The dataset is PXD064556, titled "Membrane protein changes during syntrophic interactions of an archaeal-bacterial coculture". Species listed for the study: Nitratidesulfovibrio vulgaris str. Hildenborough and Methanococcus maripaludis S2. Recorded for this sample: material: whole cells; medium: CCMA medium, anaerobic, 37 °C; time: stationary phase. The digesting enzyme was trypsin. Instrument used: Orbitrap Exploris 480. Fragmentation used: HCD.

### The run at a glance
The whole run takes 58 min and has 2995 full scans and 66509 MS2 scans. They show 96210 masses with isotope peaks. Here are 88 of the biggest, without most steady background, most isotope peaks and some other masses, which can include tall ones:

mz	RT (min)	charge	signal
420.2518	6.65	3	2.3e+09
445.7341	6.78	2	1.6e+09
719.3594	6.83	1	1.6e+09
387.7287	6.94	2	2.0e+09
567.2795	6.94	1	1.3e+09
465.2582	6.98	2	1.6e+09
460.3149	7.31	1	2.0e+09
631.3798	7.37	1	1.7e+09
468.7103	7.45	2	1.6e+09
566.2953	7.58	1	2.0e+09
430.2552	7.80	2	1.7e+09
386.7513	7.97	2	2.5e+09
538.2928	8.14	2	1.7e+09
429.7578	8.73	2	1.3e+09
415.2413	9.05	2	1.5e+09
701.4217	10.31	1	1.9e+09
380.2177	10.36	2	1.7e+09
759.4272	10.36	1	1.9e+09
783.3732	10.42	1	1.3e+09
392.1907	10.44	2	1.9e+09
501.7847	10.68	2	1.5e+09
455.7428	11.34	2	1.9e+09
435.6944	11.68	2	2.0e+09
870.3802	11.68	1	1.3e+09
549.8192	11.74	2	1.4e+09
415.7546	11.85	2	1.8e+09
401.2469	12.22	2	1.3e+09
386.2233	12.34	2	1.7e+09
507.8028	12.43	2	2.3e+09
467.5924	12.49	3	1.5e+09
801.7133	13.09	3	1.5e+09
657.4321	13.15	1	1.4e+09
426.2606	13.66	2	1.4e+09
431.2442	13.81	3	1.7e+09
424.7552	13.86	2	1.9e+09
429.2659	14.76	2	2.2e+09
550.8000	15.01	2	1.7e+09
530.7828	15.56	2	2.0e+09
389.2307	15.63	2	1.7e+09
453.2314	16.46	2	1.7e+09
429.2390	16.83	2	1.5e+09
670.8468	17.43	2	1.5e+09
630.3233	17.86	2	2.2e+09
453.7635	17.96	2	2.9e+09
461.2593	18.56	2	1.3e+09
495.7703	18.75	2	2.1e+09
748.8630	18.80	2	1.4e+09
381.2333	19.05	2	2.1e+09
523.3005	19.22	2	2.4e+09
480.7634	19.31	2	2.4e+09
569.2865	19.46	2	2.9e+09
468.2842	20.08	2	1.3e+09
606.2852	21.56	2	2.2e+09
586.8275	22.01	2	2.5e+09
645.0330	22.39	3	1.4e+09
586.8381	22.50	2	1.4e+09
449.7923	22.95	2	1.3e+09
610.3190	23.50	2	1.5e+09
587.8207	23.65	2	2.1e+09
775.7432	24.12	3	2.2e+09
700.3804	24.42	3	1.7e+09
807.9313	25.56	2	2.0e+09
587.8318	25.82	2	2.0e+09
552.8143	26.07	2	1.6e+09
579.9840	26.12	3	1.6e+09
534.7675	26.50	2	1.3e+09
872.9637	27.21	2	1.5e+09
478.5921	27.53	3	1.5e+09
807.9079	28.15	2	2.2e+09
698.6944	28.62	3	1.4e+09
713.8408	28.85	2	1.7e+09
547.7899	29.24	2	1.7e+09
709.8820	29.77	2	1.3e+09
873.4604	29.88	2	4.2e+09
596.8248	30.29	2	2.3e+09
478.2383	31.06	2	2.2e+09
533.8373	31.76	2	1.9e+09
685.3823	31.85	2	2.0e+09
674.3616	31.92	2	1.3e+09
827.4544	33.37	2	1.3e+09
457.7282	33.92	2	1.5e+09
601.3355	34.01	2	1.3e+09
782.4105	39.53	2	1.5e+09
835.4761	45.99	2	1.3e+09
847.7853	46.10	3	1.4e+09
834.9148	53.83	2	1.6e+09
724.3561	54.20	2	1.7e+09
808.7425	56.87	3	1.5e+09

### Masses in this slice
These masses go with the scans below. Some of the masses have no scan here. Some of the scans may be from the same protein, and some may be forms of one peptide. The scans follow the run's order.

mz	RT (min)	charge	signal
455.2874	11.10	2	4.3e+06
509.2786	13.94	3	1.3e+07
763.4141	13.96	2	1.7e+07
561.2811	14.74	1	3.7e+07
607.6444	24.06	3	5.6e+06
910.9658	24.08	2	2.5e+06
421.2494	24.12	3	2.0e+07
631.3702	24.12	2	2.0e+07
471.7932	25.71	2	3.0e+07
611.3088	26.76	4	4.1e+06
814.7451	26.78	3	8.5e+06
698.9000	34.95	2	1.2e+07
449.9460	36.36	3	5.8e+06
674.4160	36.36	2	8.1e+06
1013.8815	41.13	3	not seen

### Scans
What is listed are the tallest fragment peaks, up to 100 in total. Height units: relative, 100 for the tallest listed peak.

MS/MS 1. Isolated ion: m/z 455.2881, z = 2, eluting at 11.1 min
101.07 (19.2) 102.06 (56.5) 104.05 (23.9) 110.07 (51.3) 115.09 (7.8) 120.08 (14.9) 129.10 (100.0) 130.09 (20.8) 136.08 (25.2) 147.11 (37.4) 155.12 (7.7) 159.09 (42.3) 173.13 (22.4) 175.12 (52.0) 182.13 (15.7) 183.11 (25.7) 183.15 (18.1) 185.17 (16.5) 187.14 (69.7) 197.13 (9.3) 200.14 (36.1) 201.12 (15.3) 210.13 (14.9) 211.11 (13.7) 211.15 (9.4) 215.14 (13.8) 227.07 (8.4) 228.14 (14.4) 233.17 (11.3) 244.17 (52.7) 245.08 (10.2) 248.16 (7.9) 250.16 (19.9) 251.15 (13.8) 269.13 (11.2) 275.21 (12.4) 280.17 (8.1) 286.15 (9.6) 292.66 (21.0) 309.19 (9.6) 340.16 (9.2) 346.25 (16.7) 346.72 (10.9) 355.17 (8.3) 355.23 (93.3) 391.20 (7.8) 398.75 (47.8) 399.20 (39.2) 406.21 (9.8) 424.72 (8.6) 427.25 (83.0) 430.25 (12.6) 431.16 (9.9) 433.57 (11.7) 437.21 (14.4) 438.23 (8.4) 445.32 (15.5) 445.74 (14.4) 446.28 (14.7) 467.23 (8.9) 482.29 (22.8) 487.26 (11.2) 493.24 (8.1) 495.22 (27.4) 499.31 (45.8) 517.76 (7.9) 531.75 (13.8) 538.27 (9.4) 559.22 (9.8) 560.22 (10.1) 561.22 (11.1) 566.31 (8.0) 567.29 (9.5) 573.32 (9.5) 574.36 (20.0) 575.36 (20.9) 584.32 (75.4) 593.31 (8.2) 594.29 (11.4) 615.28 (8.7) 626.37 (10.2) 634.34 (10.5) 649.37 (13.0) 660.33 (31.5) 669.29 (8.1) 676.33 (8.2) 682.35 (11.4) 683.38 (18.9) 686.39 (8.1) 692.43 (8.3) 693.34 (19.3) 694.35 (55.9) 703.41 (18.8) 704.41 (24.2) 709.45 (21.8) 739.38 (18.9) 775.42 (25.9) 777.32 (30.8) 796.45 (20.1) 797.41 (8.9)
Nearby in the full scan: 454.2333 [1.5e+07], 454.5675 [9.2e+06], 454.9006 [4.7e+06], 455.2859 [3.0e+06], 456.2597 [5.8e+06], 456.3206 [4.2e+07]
Candidates: not identified

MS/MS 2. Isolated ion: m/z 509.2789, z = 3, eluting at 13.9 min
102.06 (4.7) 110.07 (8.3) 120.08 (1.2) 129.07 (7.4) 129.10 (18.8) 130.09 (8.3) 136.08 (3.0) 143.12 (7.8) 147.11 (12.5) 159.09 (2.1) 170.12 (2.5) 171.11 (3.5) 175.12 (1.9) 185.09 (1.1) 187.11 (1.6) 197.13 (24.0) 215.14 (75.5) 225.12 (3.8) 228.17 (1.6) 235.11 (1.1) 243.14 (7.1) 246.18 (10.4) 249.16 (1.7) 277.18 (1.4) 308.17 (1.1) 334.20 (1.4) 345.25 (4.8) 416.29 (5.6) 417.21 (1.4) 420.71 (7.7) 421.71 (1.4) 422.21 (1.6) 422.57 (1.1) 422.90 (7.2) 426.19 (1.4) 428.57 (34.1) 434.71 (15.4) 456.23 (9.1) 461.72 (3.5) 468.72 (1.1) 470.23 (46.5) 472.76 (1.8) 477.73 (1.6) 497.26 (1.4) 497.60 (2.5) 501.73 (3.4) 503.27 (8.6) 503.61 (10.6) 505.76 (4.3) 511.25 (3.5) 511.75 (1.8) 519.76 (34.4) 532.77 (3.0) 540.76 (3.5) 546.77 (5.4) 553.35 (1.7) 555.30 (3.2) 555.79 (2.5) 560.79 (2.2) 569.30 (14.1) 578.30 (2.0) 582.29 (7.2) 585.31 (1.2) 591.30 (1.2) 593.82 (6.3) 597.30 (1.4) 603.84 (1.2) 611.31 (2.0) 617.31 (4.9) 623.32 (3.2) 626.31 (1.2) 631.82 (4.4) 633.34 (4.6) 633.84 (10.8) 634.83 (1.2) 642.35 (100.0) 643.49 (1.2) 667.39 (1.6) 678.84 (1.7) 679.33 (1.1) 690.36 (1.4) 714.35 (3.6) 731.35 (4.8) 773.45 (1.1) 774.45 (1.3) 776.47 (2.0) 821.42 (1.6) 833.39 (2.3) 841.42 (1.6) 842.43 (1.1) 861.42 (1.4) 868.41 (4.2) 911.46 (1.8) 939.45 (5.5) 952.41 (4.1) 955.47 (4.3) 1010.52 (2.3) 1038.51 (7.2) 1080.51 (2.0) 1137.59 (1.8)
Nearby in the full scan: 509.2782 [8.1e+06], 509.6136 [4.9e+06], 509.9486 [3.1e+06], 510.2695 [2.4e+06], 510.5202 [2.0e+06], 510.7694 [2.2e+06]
Candidates: {"EIPSRFENHAVVK": "99%"}
Source protein: endopeptidase La (DVU_1893, Q72AU7, Nitratidesulfovibrio vulgaris)
Fragment annotation: y1 = 147.11; y2 = 246.18; y3 = 345.25; y4 = 416.29; y5 = 553.35; y5^2 = 277.18; y6 = 667.39; y6^2 = 334.20; y10^2 = 593.82; y11^2 = 642.35; y11^3 = 428.57; b2 = 243.14; b10^2 = 591.30; b12^2 = 690.36; y1-18 = 129.10; y1-17 = 130.09; y2-18 = 228.17; y10-17^2 = 585.31; y11-18^2 = 633.34; y11-17^2 = 633.84; b2-18 = 225.12; b7-18 = 841.42; b7-17^2 = 421.71; b8-18 = 955.47; b9-18^2 = 546.77; b10-18^2 = 582.29; b11-18^2 = 631.82; a1 = 102.06; a2 = 215.14; p-18^3 = 503.27; internal-AV-28 = 143.12; internal-AV = 171.11; internal-PS = 185.09; internal-HAV = 308.17; internal-PSRFE = 617.31; internal-PSRFEN = 731.35; Imm-H = 110.07; Imm-F = 120.08; p-18^3 isotope = 503.61

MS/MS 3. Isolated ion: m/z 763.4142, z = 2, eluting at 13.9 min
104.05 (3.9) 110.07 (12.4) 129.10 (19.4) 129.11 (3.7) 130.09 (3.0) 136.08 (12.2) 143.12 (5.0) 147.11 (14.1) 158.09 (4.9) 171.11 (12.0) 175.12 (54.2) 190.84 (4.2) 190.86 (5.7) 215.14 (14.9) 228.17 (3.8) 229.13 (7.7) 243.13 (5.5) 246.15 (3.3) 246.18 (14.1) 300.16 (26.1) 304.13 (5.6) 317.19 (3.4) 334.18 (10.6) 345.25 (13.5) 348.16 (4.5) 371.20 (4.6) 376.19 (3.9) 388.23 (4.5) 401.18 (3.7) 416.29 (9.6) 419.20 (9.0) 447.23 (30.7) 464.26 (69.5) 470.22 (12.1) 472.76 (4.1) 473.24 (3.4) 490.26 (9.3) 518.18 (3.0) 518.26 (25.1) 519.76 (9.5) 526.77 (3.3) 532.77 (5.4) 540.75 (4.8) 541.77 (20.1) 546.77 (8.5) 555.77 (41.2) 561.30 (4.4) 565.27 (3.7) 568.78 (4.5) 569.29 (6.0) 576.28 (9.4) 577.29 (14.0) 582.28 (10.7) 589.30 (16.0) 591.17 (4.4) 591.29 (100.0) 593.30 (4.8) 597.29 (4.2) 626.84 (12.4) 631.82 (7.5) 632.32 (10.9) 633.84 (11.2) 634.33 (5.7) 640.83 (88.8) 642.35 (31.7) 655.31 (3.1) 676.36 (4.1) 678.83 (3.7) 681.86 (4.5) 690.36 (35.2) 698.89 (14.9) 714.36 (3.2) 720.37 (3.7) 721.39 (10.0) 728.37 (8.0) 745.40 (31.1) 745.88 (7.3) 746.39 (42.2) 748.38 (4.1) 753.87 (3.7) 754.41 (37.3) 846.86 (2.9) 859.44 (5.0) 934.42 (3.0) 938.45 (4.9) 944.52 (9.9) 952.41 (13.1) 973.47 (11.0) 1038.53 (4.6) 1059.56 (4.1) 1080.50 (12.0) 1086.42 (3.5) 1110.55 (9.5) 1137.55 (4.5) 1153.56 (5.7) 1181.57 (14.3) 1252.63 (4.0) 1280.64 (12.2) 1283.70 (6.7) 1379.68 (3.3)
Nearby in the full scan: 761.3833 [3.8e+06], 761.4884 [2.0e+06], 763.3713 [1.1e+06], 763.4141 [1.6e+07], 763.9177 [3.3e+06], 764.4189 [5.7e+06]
Same neutral mass as scan 2, in a different charge state and at about the same time. The peaks in common include scan 2's b2, b10^2, b12^2, y1, y2, y3, y4 and y11^2.
Candidates: {"EIPSRFENHAVVK": "99%"}
Source protein: endopeptidase La (DVU_1893, Q72AU7, Nitratidesulfovibrio vulgaris)
Fragment annotation: y1 = 147.11; y2 = 246.18; y3 = 345.25; y4 = 416.29; y11 = 1283.70; y11^2 = 642.35; y12^2 = 698.89; b2 = 243.13; b7 = 859.44; b8 = 973.47; b9 = 1110.55; b9^2 = 555.77; b10 = 1181.57; b10^2 = 591.29; b11 = 1280.64; b11^2 = 640.83; b12^2 = 690.36; y1-18 = 129.10; y1-17 = 130.09; y2-18 = 228.17; y11-17^2 = 633.84; b9-18^2 = 546.77; b10-18^2 = 582.28; b11-18^2 = 631.82; b12-17^2 = 681.86; a2 = 215.14; p-18^2 = 754.41; internal-AV-28 = 143.12; internal-AV = 171.11; Imm-H = 110.07; Imm-R = 129.11; b11-18^2 isotope = 632.32

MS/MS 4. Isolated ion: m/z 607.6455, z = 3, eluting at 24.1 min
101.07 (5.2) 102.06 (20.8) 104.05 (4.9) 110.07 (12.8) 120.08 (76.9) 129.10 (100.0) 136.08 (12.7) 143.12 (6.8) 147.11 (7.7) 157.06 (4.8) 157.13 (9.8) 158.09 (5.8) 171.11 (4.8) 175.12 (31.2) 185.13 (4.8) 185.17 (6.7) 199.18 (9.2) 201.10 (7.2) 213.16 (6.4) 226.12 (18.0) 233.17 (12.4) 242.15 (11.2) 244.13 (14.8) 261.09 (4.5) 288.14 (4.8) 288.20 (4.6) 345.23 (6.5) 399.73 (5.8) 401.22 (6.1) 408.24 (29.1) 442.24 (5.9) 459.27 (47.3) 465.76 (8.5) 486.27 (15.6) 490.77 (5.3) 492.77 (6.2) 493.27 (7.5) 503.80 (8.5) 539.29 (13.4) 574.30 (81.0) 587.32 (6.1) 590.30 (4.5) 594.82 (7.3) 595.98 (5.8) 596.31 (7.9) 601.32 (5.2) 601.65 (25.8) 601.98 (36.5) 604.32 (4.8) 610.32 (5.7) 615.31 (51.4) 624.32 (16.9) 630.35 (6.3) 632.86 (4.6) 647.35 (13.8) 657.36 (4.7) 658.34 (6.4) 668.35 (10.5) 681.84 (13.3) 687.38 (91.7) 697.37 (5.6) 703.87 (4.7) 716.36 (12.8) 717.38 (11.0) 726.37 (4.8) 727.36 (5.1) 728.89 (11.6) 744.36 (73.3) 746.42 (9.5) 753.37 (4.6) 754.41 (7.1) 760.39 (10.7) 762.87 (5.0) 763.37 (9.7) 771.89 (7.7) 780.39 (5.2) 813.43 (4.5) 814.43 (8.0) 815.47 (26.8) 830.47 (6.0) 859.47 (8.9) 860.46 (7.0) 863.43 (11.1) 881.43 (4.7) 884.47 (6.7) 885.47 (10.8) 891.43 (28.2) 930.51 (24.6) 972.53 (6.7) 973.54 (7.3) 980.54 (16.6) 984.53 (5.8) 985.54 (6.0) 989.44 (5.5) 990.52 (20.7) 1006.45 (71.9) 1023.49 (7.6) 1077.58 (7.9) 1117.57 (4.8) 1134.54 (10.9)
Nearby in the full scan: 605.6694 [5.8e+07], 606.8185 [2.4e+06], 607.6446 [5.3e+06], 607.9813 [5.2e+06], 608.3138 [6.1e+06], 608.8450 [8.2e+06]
Candidates: {"RLSEEEFDKLDNGLR": "99%"}
Source protein: endopeptidase La (DVU_1893, Q72AU7, Nitratidesulfovibrio vulgaris)
Fragment annotation: y1 = 175.12; y2 = 288.20; y3 = 345.23; y4 = 459.27; y5 = 574.30; y6 = 687.38; y7 = 815.47; y7^2 = 408.24; y8 = 930.51; y8^2 = 465.76; y9 = 1077.58; y9^2 = 539.29; b4 = 486.27; b5 = 615.31; b6 = 744.36; b7 = 891.43; b8 = 1006.45; b9 = 1134.54; b10^2 = 624.32; b11^2 = 681.84; y1-17 = 158.09; y4-17 = 442.24; y7-17^2 = 399.73; a5 = 587.32; a6 = 716.36; a7 = 863.43; p-18^3 = 601.65; p-17^3 = 601.98; internal-GL-28 = 143.12; internal-GL = 171.11; internal-DK = 244.13; Imm-E = 102.06; Imm-F = 120.08

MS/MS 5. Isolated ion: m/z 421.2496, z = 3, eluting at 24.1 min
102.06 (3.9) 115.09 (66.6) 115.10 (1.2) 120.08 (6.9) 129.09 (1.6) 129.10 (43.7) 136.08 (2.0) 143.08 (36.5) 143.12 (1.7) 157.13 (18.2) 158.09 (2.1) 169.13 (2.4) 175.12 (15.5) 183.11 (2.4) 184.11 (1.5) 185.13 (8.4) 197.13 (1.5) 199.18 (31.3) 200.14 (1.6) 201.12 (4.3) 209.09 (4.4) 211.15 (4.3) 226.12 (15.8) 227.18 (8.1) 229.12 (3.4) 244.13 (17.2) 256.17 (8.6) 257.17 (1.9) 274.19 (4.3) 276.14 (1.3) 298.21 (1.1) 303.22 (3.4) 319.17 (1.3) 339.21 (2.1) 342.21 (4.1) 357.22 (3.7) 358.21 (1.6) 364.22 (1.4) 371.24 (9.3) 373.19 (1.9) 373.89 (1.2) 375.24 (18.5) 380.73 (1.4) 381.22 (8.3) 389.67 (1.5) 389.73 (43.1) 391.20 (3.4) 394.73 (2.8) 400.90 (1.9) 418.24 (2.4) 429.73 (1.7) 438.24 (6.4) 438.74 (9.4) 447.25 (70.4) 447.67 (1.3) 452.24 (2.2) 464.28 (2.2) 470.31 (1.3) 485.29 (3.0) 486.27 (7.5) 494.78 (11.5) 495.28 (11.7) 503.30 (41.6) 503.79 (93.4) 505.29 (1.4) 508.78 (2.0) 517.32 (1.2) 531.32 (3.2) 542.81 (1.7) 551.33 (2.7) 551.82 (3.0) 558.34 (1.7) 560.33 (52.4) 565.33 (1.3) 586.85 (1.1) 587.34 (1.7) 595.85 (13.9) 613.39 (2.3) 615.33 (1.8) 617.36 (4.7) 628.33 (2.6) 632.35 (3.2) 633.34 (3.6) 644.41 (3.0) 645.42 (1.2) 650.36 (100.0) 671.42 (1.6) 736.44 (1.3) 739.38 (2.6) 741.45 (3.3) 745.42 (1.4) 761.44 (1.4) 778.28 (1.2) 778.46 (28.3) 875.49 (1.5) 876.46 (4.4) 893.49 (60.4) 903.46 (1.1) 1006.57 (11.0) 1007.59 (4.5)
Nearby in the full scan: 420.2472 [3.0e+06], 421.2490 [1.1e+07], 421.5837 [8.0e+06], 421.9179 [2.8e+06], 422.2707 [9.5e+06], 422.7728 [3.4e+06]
Candidates: {"AALLDKFQTVR": "99%"}
Source protein: endopeptidase La (DVU_1893, Q72AU7, Nitratidesulfovibrio vulgaris)
Fragment annotation: y1 = 175.12; y2 = 274.19; y3 = 375.24; y4 = 503.30; y5 = 650.36; y6 = 778.46; y6^2 = 389.73; y7 = 893.49; y7^2 = 447.25; y8 = 1006.57; y8^2 = 503.79; y9^2 = 560.33; y9^3 = 373.89; y10^2 = 595.85; b2 = 143.08; b3 = 256.17; b9^2 = 494.78; y1-17 = 158.09; y3-17 = 358.21; y4-18 = 485.29; y4-17 = 486.27; y5-18 = 632.35; y5-17 = 633.34; y6-17 = 761.44; y6-18^2 = 380.73; y6-17^2 = 381.22; y7-17 = 876.46; y7-18^2 = 438.24; y7-17^2 = 438.74; y8-17^2 = 495.28; y9-18^2 = 551.33; y9-17^2 = 551.82; y10-17^2 = 587.34; a2 = 115.09; internal-AL-28 = 157.13; internal-TV-18 = 183.11; internal-AL = 185.13; internal-LL-28 = 199.18; internal-TV = 201.12; internal-LL = 227.18; internal-LD = 229.12; internal-DK = 244.13; internal-FQ = 276.14; internal-ALL = 298.21; internal-LLD = 342.21; internal-LDK = 357.22; internal-DKF = 391.20; Imm-F = 120.08

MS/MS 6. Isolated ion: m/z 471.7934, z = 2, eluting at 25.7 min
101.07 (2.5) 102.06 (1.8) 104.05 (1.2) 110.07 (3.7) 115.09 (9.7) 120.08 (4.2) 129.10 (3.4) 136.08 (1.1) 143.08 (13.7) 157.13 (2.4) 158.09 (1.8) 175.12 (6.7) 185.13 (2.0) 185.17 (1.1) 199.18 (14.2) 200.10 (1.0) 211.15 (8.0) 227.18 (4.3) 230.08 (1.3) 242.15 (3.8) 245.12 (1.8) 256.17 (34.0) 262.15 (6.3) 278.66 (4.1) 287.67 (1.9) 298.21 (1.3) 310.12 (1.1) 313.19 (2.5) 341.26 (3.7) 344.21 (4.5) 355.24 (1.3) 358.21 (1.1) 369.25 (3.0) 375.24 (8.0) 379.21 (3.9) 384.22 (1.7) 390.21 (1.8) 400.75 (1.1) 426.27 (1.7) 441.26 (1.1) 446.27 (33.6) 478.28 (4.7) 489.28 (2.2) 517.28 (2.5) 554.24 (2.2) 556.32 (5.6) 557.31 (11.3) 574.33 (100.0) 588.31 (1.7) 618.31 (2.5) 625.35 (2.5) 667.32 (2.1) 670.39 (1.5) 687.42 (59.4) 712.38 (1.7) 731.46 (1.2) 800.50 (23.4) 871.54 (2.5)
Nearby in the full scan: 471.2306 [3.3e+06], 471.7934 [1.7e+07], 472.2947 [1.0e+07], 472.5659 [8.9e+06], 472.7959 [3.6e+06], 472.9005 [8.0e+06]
Candidates: {"AALIQALSR": "99%"}
Source protein: endopeptidase La (DVU_1893, Q72AU7, Nitratidesulfovibrio vulgaris)
Fragment annotation: y1 = 175.12; y2 = 262.15; y3 = 375.24; y4 = 446.27; y5 = 574.33; y5^2 = 287.67; y6 = 687.42; y6^2 = 344.21; y7 = 800.50; y7^2 = 400.75; y8 = 871.54; b2 = 143.08; b3 = 256.17; b4 = 369.25; y1-17 = 158.09; y2-17 = 245.12; y3-17 = 358.21; y5-18 = 556.32; y5-17 = 557.31; y5-18^2 = 278.66; y6-17 = 670.39; a2 = 115.09; a4 = 341.26; internal-AL-28 = 157.13; internal-AL = 185.13; internal-LI-28 = 199.18; internal-QA = 200.10; internal-LI = 227.18; internal-IQ = 242.15; internal-ALI = 298.21; internal-IQA = 313.19; internal-LIQ = 355.24; internal-ALIQ = 426.27; Imm-Q = 101.07
Apparently also in the isolation window: DGHPFLMEVNTR (3+), giving b3 = 310.12; y3 = 390.21; y4 = 489.28; b5 = 554.24; b6 = 667.32

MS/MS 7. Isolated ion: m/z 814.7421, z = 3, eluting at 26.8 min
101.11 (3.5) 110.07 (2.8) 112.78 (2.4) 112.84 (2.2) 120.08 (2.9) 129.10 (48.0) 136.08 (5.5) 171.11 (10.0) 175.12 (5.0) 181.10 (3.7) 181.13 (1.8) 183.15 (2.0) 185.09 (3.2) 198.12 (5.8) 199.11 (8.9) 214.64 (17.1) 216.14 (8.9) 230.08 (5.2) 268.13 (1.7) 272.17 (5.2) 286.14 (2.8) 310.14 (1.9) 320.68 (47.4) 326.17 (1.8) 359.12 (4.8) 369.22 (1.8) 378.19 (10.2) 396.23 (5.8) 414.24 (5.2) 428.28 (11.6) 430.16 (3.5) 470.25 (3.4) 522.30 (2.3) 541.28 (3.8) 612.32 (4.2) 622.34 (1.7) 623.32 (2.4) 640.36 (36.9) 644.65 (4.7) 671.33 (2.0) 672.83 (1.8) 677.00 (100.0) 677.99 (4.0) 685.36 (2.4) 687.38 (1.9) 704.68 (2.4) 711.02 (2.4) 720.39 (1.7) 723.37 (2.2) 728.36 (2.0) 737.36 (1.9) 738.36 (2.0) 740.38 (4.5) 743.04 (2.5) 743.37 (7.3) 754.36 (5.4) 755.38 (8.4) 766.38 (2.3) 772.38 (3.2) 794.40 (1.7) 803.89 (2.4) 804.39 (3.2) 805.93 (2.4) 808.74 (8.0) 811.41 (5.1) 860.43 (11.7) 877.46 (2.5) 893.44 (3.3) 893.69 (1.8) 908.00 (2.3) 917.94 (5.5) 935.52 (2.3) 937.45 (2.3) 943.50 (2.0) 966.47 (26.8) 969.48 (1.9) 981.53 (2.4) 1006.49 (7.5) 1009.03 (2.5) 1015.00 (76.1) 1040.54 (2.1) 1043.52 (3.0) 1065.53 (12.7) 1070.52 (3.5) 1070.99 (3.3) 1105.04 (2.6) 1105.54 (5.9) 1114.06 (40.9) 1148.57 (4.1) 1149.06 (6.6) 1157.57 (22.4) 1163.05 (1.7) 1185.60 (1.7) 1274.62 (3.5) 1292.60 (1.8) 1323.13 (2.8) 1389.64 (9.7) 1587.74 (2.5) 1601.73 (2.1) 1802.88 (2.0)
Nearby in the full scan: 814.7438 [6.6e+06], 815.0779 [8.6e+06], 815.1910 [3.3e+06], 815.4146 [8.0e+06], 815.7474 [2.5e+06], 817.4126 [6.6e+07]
Candidates: {"KSPTPPDLVYVNNFDDPDRPR": "99%"}
Source protein: endopeptidase La (DVU_1893, Q72AU7, Nitratidesulfovibrio vulgaris)
Fragment annotation: y1 = 175.12; y2 = 272.17; y3 = 428.28; y3^2 = 214.64; y5 = 640.36; y5^2 = 320.68; y6 = 755.38; y6^2 = 378.19; y11^2 = 672.83; y12^2 = 754.36; y13^2 = 803.89; y14^2 = 860.43; y15^2 = 917.94; y16^2 = 966.47; y17^2 = 1015.00; y18^2 = 1065.53; y19^2 = 1114.06; y20^2 = 1157.57; b2 = 216.14; b4 = 414.24; b7 = 723.37; b16 = 1802.88; y5-18 = 622.34; y6-17 = 738.36; y17-17^2 = 1006.49; y19-18^2 = 1105.04; y19-17^2 = 1105.54; y20-18^2 = 1148.57; y20-17^2 = 1149.06; b2-18 = 198.12; b2-17 = 199.11; b4-18 = 396.23; b10-17^2 = 541.28; a1 = 101.11; p-18^3 = 808.74; internal-SP = 185.09; internal-SPT-18 = 268.13; internal-SPT = 286.14; internal-PPD = 310.14; internal-PDL = 326.17; internal-PPDLV = 522.30; internal-PPDLVY = 685.36; internal-PDLVYV = 687.38; Imm-F = 120.08; Imm-Y = 136.08; y13^2 isotope = 804.39

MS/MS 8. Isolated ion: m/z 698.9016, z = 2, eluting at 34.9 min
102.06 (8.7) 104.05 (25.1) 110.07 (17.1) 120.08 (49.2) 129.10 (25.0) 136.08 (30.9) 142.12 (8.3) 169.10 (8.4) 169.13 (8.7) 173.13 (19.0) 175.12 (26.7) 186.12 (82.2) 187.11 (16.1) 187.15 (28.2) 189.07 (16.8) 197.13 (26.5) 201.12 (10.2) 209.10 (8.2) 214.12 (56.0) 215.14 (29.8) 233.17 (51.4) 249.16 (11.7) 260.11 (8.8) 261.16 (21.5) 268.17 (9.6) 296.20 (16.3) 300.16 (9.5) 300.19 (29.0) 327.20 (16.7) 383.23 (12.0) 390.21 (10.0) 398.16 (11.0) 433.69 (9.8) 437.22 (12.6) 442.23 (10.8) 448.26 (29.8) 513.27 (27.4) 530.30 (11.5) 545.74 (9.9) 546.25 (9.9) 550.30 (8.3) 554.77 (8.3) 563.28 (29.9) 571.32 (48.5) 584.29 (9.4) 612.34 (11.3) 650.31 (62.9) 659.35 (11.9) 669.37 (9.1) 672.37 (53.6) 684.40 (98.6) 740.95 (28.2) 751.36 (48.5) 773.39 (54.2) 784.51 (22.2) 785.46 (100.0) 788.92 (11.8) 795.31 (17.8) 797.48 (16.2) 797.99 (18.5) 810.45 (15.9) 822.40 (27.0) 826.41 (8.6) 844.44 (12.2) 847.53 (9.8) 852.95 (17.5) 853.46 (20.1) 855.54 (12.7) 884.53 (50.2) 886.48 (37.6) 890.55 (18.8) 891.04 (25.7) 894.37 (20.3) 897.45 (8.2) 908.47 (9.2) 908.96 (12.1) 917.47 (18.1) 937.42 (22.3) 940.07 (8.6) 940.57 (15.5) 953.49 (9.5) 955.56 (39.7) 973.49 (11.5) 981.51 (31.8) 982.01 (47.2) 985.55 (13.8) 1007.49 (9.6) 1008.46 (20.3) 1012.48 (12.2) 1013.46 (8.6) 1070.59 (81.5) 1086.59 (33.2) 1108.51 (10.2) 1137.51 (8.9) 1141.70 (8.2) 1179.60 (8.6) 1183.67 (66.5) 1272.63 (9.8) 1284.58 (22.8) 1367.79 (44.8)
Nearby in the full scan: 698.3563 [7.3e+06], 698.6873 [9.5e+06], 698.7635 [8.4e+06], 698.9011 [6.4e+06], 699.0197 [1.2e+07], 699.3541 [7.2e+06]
Candidates: {"NVLDAVLTPVAER": "99%"}
Source protein: endopeptidase La (DVU_1893, Q72AU7, Nitratidesulfovibrio vulgaris)
Fragment annotation: y1 = 175.12; y5 = 571.32; y6 = 672.37; y7 = 785.46; y8 = 884.53; y9 = 955.56; y10 = 1070.59; y11 = 1183.67; b2 = 214.12; b3 = 327.20; b4 = 442.23; b5 = 513.27; b6 = 612.34; a2 = 186.12; internal-PVA = 268.17; internal-LDA = 300.16; Imm-E = 102.06
Apparently also in the isolation window: LFEVAHIFEADATSDTTAR (3+), giving b2 = 261.16; b3 = 390.21; y4 = 448.26; y5 = 563.28; y6 = 650.31; y7 = 751.36; b7 = 810.45; y8 = 822.40; y10 = 1008.46; y11 = 1137.51; b11 = 1272.63; y12 = 1284.58

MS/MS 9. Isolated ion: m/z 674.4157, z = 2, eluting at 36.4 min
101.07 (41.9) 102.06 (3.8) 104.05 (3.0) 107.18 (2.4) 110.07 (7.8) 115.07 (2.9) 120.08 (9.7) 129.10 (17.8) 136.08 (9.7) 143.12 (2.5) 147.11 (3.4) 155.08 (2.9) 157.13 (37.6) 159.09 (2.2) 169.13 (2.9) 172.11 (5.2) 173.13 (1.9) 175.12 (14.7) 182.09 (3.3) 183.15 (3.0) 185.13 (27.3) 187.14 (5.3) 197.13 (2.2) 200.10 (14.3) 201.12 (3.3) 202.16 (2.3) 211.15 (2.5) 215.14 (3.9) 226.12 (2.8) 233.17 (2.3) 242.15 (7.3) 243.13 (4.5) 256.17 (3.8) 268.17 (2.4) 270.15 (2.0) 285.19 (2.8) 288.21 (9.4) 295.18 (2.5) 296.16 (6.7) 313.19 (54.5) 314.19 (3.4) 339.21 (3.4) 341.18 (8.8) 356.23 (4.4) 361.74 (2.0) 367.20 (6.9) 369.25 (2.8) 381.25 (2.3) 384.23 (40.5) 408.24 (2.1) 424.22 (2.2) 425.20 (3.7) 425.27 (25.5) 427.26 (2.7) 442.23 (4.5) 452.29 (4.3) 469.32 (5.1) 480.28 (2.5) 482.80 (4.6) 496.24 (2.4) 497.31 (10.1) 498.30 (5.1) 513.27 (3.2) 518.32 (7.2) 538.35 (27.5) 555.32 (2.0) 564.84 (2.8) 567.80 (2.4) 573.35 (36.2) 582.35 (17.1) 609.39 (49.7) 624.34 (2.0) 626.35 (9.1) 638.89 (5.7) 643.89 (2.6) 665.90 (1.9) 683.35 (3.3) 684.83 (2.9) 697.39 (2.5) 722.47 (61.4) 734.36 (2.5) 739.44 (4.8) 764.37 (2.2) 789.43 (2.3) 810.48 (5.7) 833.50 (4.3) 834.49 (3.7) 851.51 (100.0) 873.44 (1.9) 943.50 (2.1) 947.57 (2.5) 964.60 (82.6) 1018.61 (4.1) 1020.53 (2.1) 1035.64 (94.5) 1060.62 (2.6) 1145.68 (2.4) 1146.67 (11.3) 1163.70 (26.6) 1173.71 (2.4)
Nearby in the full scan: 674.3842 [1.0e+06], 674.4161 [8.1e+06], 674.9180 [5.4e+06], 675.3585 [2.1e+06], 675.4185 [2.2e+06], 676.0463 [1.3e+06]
Candidates: {"ALQALELALHIR": "99%"}
Source protein: endopeptidase La (DVU_1893, Q72AU7, Nitratidesulfovibrio vulgaris)
Fragment annotation: y1 = 175.12; y2 = 288.21; y3 = 425.27; y4 = 538.35; y5 = 609.39; y6 = 722.47; y6^2 = 361.74; y7 = 851.51; y8 = 964.60; y8^2 = 482.80; y9 = 1035.64; y9^2 = 518.32; y10 = 1163.70; y10^2 = 582.35; y11^2 = 638.89; b2 = 185.13; b3 = 313.19; b4 = 384.23; b5 = 497.31; b6 = 626.35; b7 = 739.44; b8 = 810.48; b10 = 1060.62; b11 = 1173.71; y3-17 = 408.24; y7-18 = 833.50; y7-17 = 834.49; y8-17 = 947.57; y9-17 = 1018.61; y10-18 = 1145.68; y10-17 = 1146.67; y10-18^2 = 573.35; b3-18 = 295.18; b3-17 = 296.16; b4-17 = 367.20; b5-17 = 480.28; a2 = 157.13; a3 = 285.19; a4 = 356.23; a5 = 469.32; p-17^2 = 665.90; internal-QA-28 = 172.11; internal-QA = 200.10; internal-LQ = 242.15; internal-ALEL = 427.26; internal-QALE = 442.23; Imm-Q = 101.07; Imm-E = 102.06; Imm-H = 110.07

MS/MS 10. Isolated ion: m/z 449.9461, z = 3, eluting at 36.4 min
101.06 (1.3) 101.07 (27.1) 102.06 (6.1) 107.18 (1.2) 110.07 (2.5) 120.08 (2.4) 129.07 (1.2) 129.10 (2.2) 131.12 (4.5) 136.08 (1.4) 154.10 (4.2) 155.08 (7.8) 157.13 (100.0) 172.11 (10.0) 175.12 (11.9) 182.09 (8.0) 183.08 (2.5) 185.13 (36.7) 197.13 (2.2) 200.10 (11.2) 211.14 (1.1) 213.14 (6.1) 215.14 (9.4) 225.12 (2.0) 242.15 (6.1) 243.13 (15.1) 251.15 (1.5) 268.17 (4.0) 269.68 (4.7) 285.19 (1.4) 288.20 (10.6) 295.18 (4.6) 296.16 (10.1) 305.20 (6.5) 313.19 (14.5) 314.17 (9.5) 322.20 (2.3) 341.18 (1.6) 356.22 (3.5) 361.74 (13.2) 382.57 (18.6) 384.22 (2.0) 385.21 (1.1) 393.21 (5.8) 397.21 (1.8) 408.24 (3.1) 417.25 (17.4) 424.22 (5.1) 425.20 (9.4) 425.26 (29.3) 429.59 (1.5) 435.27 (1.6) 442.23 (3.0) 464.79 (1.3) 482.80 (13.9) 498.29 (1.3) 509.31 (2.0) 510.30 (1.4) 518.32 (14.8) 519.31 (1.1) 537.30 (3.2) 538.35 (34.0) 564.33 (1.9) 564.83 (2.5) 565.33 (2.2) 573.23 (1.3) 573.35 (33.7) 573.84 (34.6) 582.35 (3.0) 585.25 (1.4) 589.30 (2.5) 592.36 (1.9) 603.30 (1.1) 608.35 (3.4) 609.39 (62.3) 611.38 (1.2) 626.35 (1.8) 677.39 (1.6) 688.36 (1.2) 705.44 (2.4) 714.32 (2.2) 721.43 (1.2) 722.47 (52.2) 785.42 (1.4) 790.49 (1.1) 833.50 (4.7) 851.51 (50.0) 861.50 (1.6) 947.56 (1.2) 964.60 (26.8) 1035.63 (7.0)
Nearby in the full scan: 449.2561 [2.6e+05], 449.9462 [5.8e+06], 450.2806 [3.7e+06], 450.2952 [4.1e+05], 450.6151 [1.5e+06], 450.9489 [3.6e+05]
Same neutral mass as scan 9, in a different charge state and at about the same time. Shared peaks include that scan's y6, y6^2, y7, y8, y8^2, y9, y9^2 and y10^2.
Candidates: {"ALQALELALHIR": "99%"}
Source protein: endopeptidase La (DVU_1893, Q72AU7, Nitratidesulfovibrio vulgaris)
Fragment annotation: y1 = 175.12; y2 = 288.20; y3 = 425.26; y3^2 = 213.14; y4 = 538.35; y4^2 = 269.68; y5 = 609.39; y5^2 = 305.20; y6 = 722.47; y6^2 = 361.74; y7 = 851.51; y8 = 964.60; y8^2 = 482.80; y9 = 1035.63; y9^2 = 518.32; y10^2 = 582.35; b2 = 185.13; b3 = 313.19; b4 = 384.22; b6 = 626.35; y3-17 = 408.24; y5-17 = 592.36; y6-17 = 705.44; y7-18 = 833.50; y7-18^2 = 417.25; y8-17 = 947.56; y10-18^2 = 573.35; y10-17^2 = 573.84; b3-18 = 295.18; b3-17 = 296.16; b6-18 = 608.35; b7-18 = 721.43; a2 = 157.13; a3 = 285.19; internal-QA-28 = 172.11; internal-QA = 200.10; internal-LE-28 = 215.14; internal-LE-18 = 225.12; internal-LQ = 242.15; internal-LE = 243.13; internal-LH = 251.15; internal-ALE = 314.17; internal-LEL = 356.22; internal-LALH = 435.27; internal-QALE = 442.23; Imm-Q = 101.07; Imm-E = 102.06; Imm-H = 110.07

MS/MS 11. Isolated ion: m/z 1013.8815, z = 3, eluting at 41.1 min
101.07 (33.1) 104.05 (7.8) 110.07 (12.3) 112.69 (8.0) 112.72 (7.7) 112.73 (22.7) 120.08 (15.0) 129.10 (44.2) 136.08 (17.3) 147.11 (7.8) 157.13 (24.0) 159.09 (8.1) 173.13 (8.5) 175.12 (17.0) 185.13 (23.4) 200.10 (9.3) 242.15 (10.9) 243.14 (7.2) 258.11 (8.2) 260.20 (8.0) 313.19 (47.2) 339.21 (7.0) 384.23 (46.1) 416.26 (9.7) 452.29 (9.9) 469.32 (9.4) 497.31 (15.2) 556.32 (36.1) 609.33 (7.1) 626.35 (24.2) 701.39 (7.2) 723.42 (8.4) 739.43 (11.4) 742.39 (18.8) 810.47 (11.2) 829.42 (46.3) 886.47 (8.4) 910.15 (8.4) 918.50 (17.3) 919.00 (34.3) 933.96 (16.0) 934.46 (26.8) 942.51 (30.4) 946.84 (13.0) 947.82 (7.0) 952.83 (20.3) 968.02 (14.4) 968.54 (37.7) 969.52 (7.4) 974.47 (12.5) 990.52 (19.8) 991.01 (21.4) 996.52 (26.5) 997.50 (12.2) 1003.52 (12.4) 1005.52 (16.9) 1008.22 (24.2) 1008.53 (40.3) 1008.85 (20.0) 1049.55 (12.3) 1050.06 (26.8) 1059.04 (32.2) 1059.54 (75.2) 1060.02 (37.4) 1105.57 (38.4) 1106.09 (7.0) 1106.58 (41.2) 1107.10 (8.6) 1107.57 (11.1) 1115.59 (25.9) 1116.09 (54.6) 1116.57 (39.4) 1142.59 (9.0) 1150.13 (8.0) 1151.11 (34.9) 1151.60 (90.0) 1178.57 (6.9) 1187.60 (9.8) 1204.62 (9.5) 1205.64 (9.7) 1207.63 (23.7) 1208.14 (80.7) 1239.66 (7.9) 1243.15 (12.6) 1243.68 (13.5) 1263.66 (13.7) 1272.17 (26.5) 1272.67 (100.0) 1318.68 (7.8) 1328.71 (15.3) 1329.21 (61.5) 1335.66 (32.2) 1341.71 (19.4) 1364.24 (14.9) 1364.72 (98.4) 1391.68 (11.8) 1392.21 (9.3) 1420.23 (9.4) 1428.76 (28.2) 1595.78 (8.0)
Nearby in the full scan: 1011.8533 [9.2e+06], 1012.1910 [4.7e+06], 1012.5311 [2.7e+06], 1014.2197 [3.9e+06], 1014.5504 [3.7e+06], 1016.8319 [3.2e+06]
Against scan 9, the neutral mass is about 1691.81 Da heavier. Recurring here: scan 9's b2, b3, b4, b5, b6, b7, b8 and y1. Shifted by that mass, divided by the ion's charge: scan 9's y6^2 to 1207.63 (y22^2 here), y8^2 to 1328.71 (y24^2 here), y9^2 to 1364.24 (y25^2 here).
Candidates: {"ALQALELALHIRDGGYNVYLSGEPNLGR": "99%"}
Source protein: endopeptidase La (DVU_1893, Q72AU7, Nitratidesulfovibrio vulgaris)
Fragment annotation: y1 = 175.12; y5 = 556.32; y7 = 742.39; y8 = 829.42; y9 = 942.51; y10 = 1105.57; y11 = 1204.62; y12 = 1318.68; y15 = 1595.78; y17^2 = 933.96; y19^2 = 1059.04; y20^2 = 1115.59; y21^2 = 1151.11; y22^2 = 1207.63; y23^2 = 1272.17; y24^2 = 1328.71; y25^2 = 1364.24; b2 = 185.13; b3 = 313.19; b4 = 384.23; b5 = 497.31; b6 = 626.35; b7 = 739.43; b8 = 810.47; b17^2 = 918.50; b18^2 = 968.02; b19^2 = 1049.55; b20^2 = 1106.09; y11-17 = 1187.60; y20-18^2 = 1106.58; y21-17^2 = 1142.59; y23-17^2 = 1263.66; b6-17 = 609.33; a2 = 157.13; a5 = 469.32; Imm-Q = 101.07; Imm-H = 110.07; Imm-Y = 136.08; b17^2 isotope = 919.00; y17^2 isotope = 934.46; b19^2 isotope = 1050.06; y19^2 isotope = 1059.54; y20^2 isotope = 1116.09; y21^2 isotope = 1151.60

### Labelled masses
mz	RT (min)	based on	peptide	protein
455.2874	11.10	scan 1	unassigned	-
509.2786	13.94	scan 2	EIPSRFENHAVVK	endopeptidase La (Q72AU7)
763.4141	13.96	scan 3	EIPSRFENHAVVK	endopeptidase La (Q72AU7)
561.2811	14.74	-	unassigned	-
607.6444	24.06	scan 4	RLSEEEFDKLDNGLR	endopeptidase La (Q72AU7)
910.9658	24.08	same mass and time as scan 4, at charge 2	RLSEEEFDKLDNGLR	endopeptidase La (Q72AU7)
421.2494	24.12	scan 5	AALLDKFQTVR	endopeptidase La (Q72AU7)
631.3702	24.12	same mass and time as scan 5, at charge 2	AALLDKFQTVR	endopeptidase La (Q72AU7)
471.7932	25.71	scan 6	AALIQALSR	endopeptidase La (Q72AU7)
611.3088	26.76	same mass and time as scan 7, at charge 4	KSPTPPDLVYVNNFDDPDRPR	endopeptidase La (Q72AU7)
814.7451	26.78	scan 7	KSPTPPDLVYVNNFDDPDRPR	endopeptidase La (Q72AU7)
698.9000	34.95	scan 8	NVLDAVLTPVAER	endopeptidase La (Q72AU7)
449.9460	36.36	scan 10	ALQALELALHIR	endopeptidase La (Q72AU7)
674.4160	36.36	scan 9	ALQALELALHIR	endopeptidase La (Q72AU7)
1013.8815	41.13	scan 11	ALQALELALHIRDGGYNVYLSGEPNLGR	endopeptidase La (Q72AU7)

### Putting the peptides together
- Scans 2, 3, 4, 5, 6, 7, 8, 9, 10 and 11: 8 peptides of endopeptidase La (DVU_1893, Q72AU7, Nitratidesulfovibrio vulgaris). These scans cover residues 42-69, 83-103, 117-125, 129-141, 144-154, 190-204 and 246-258 of its 806 residues.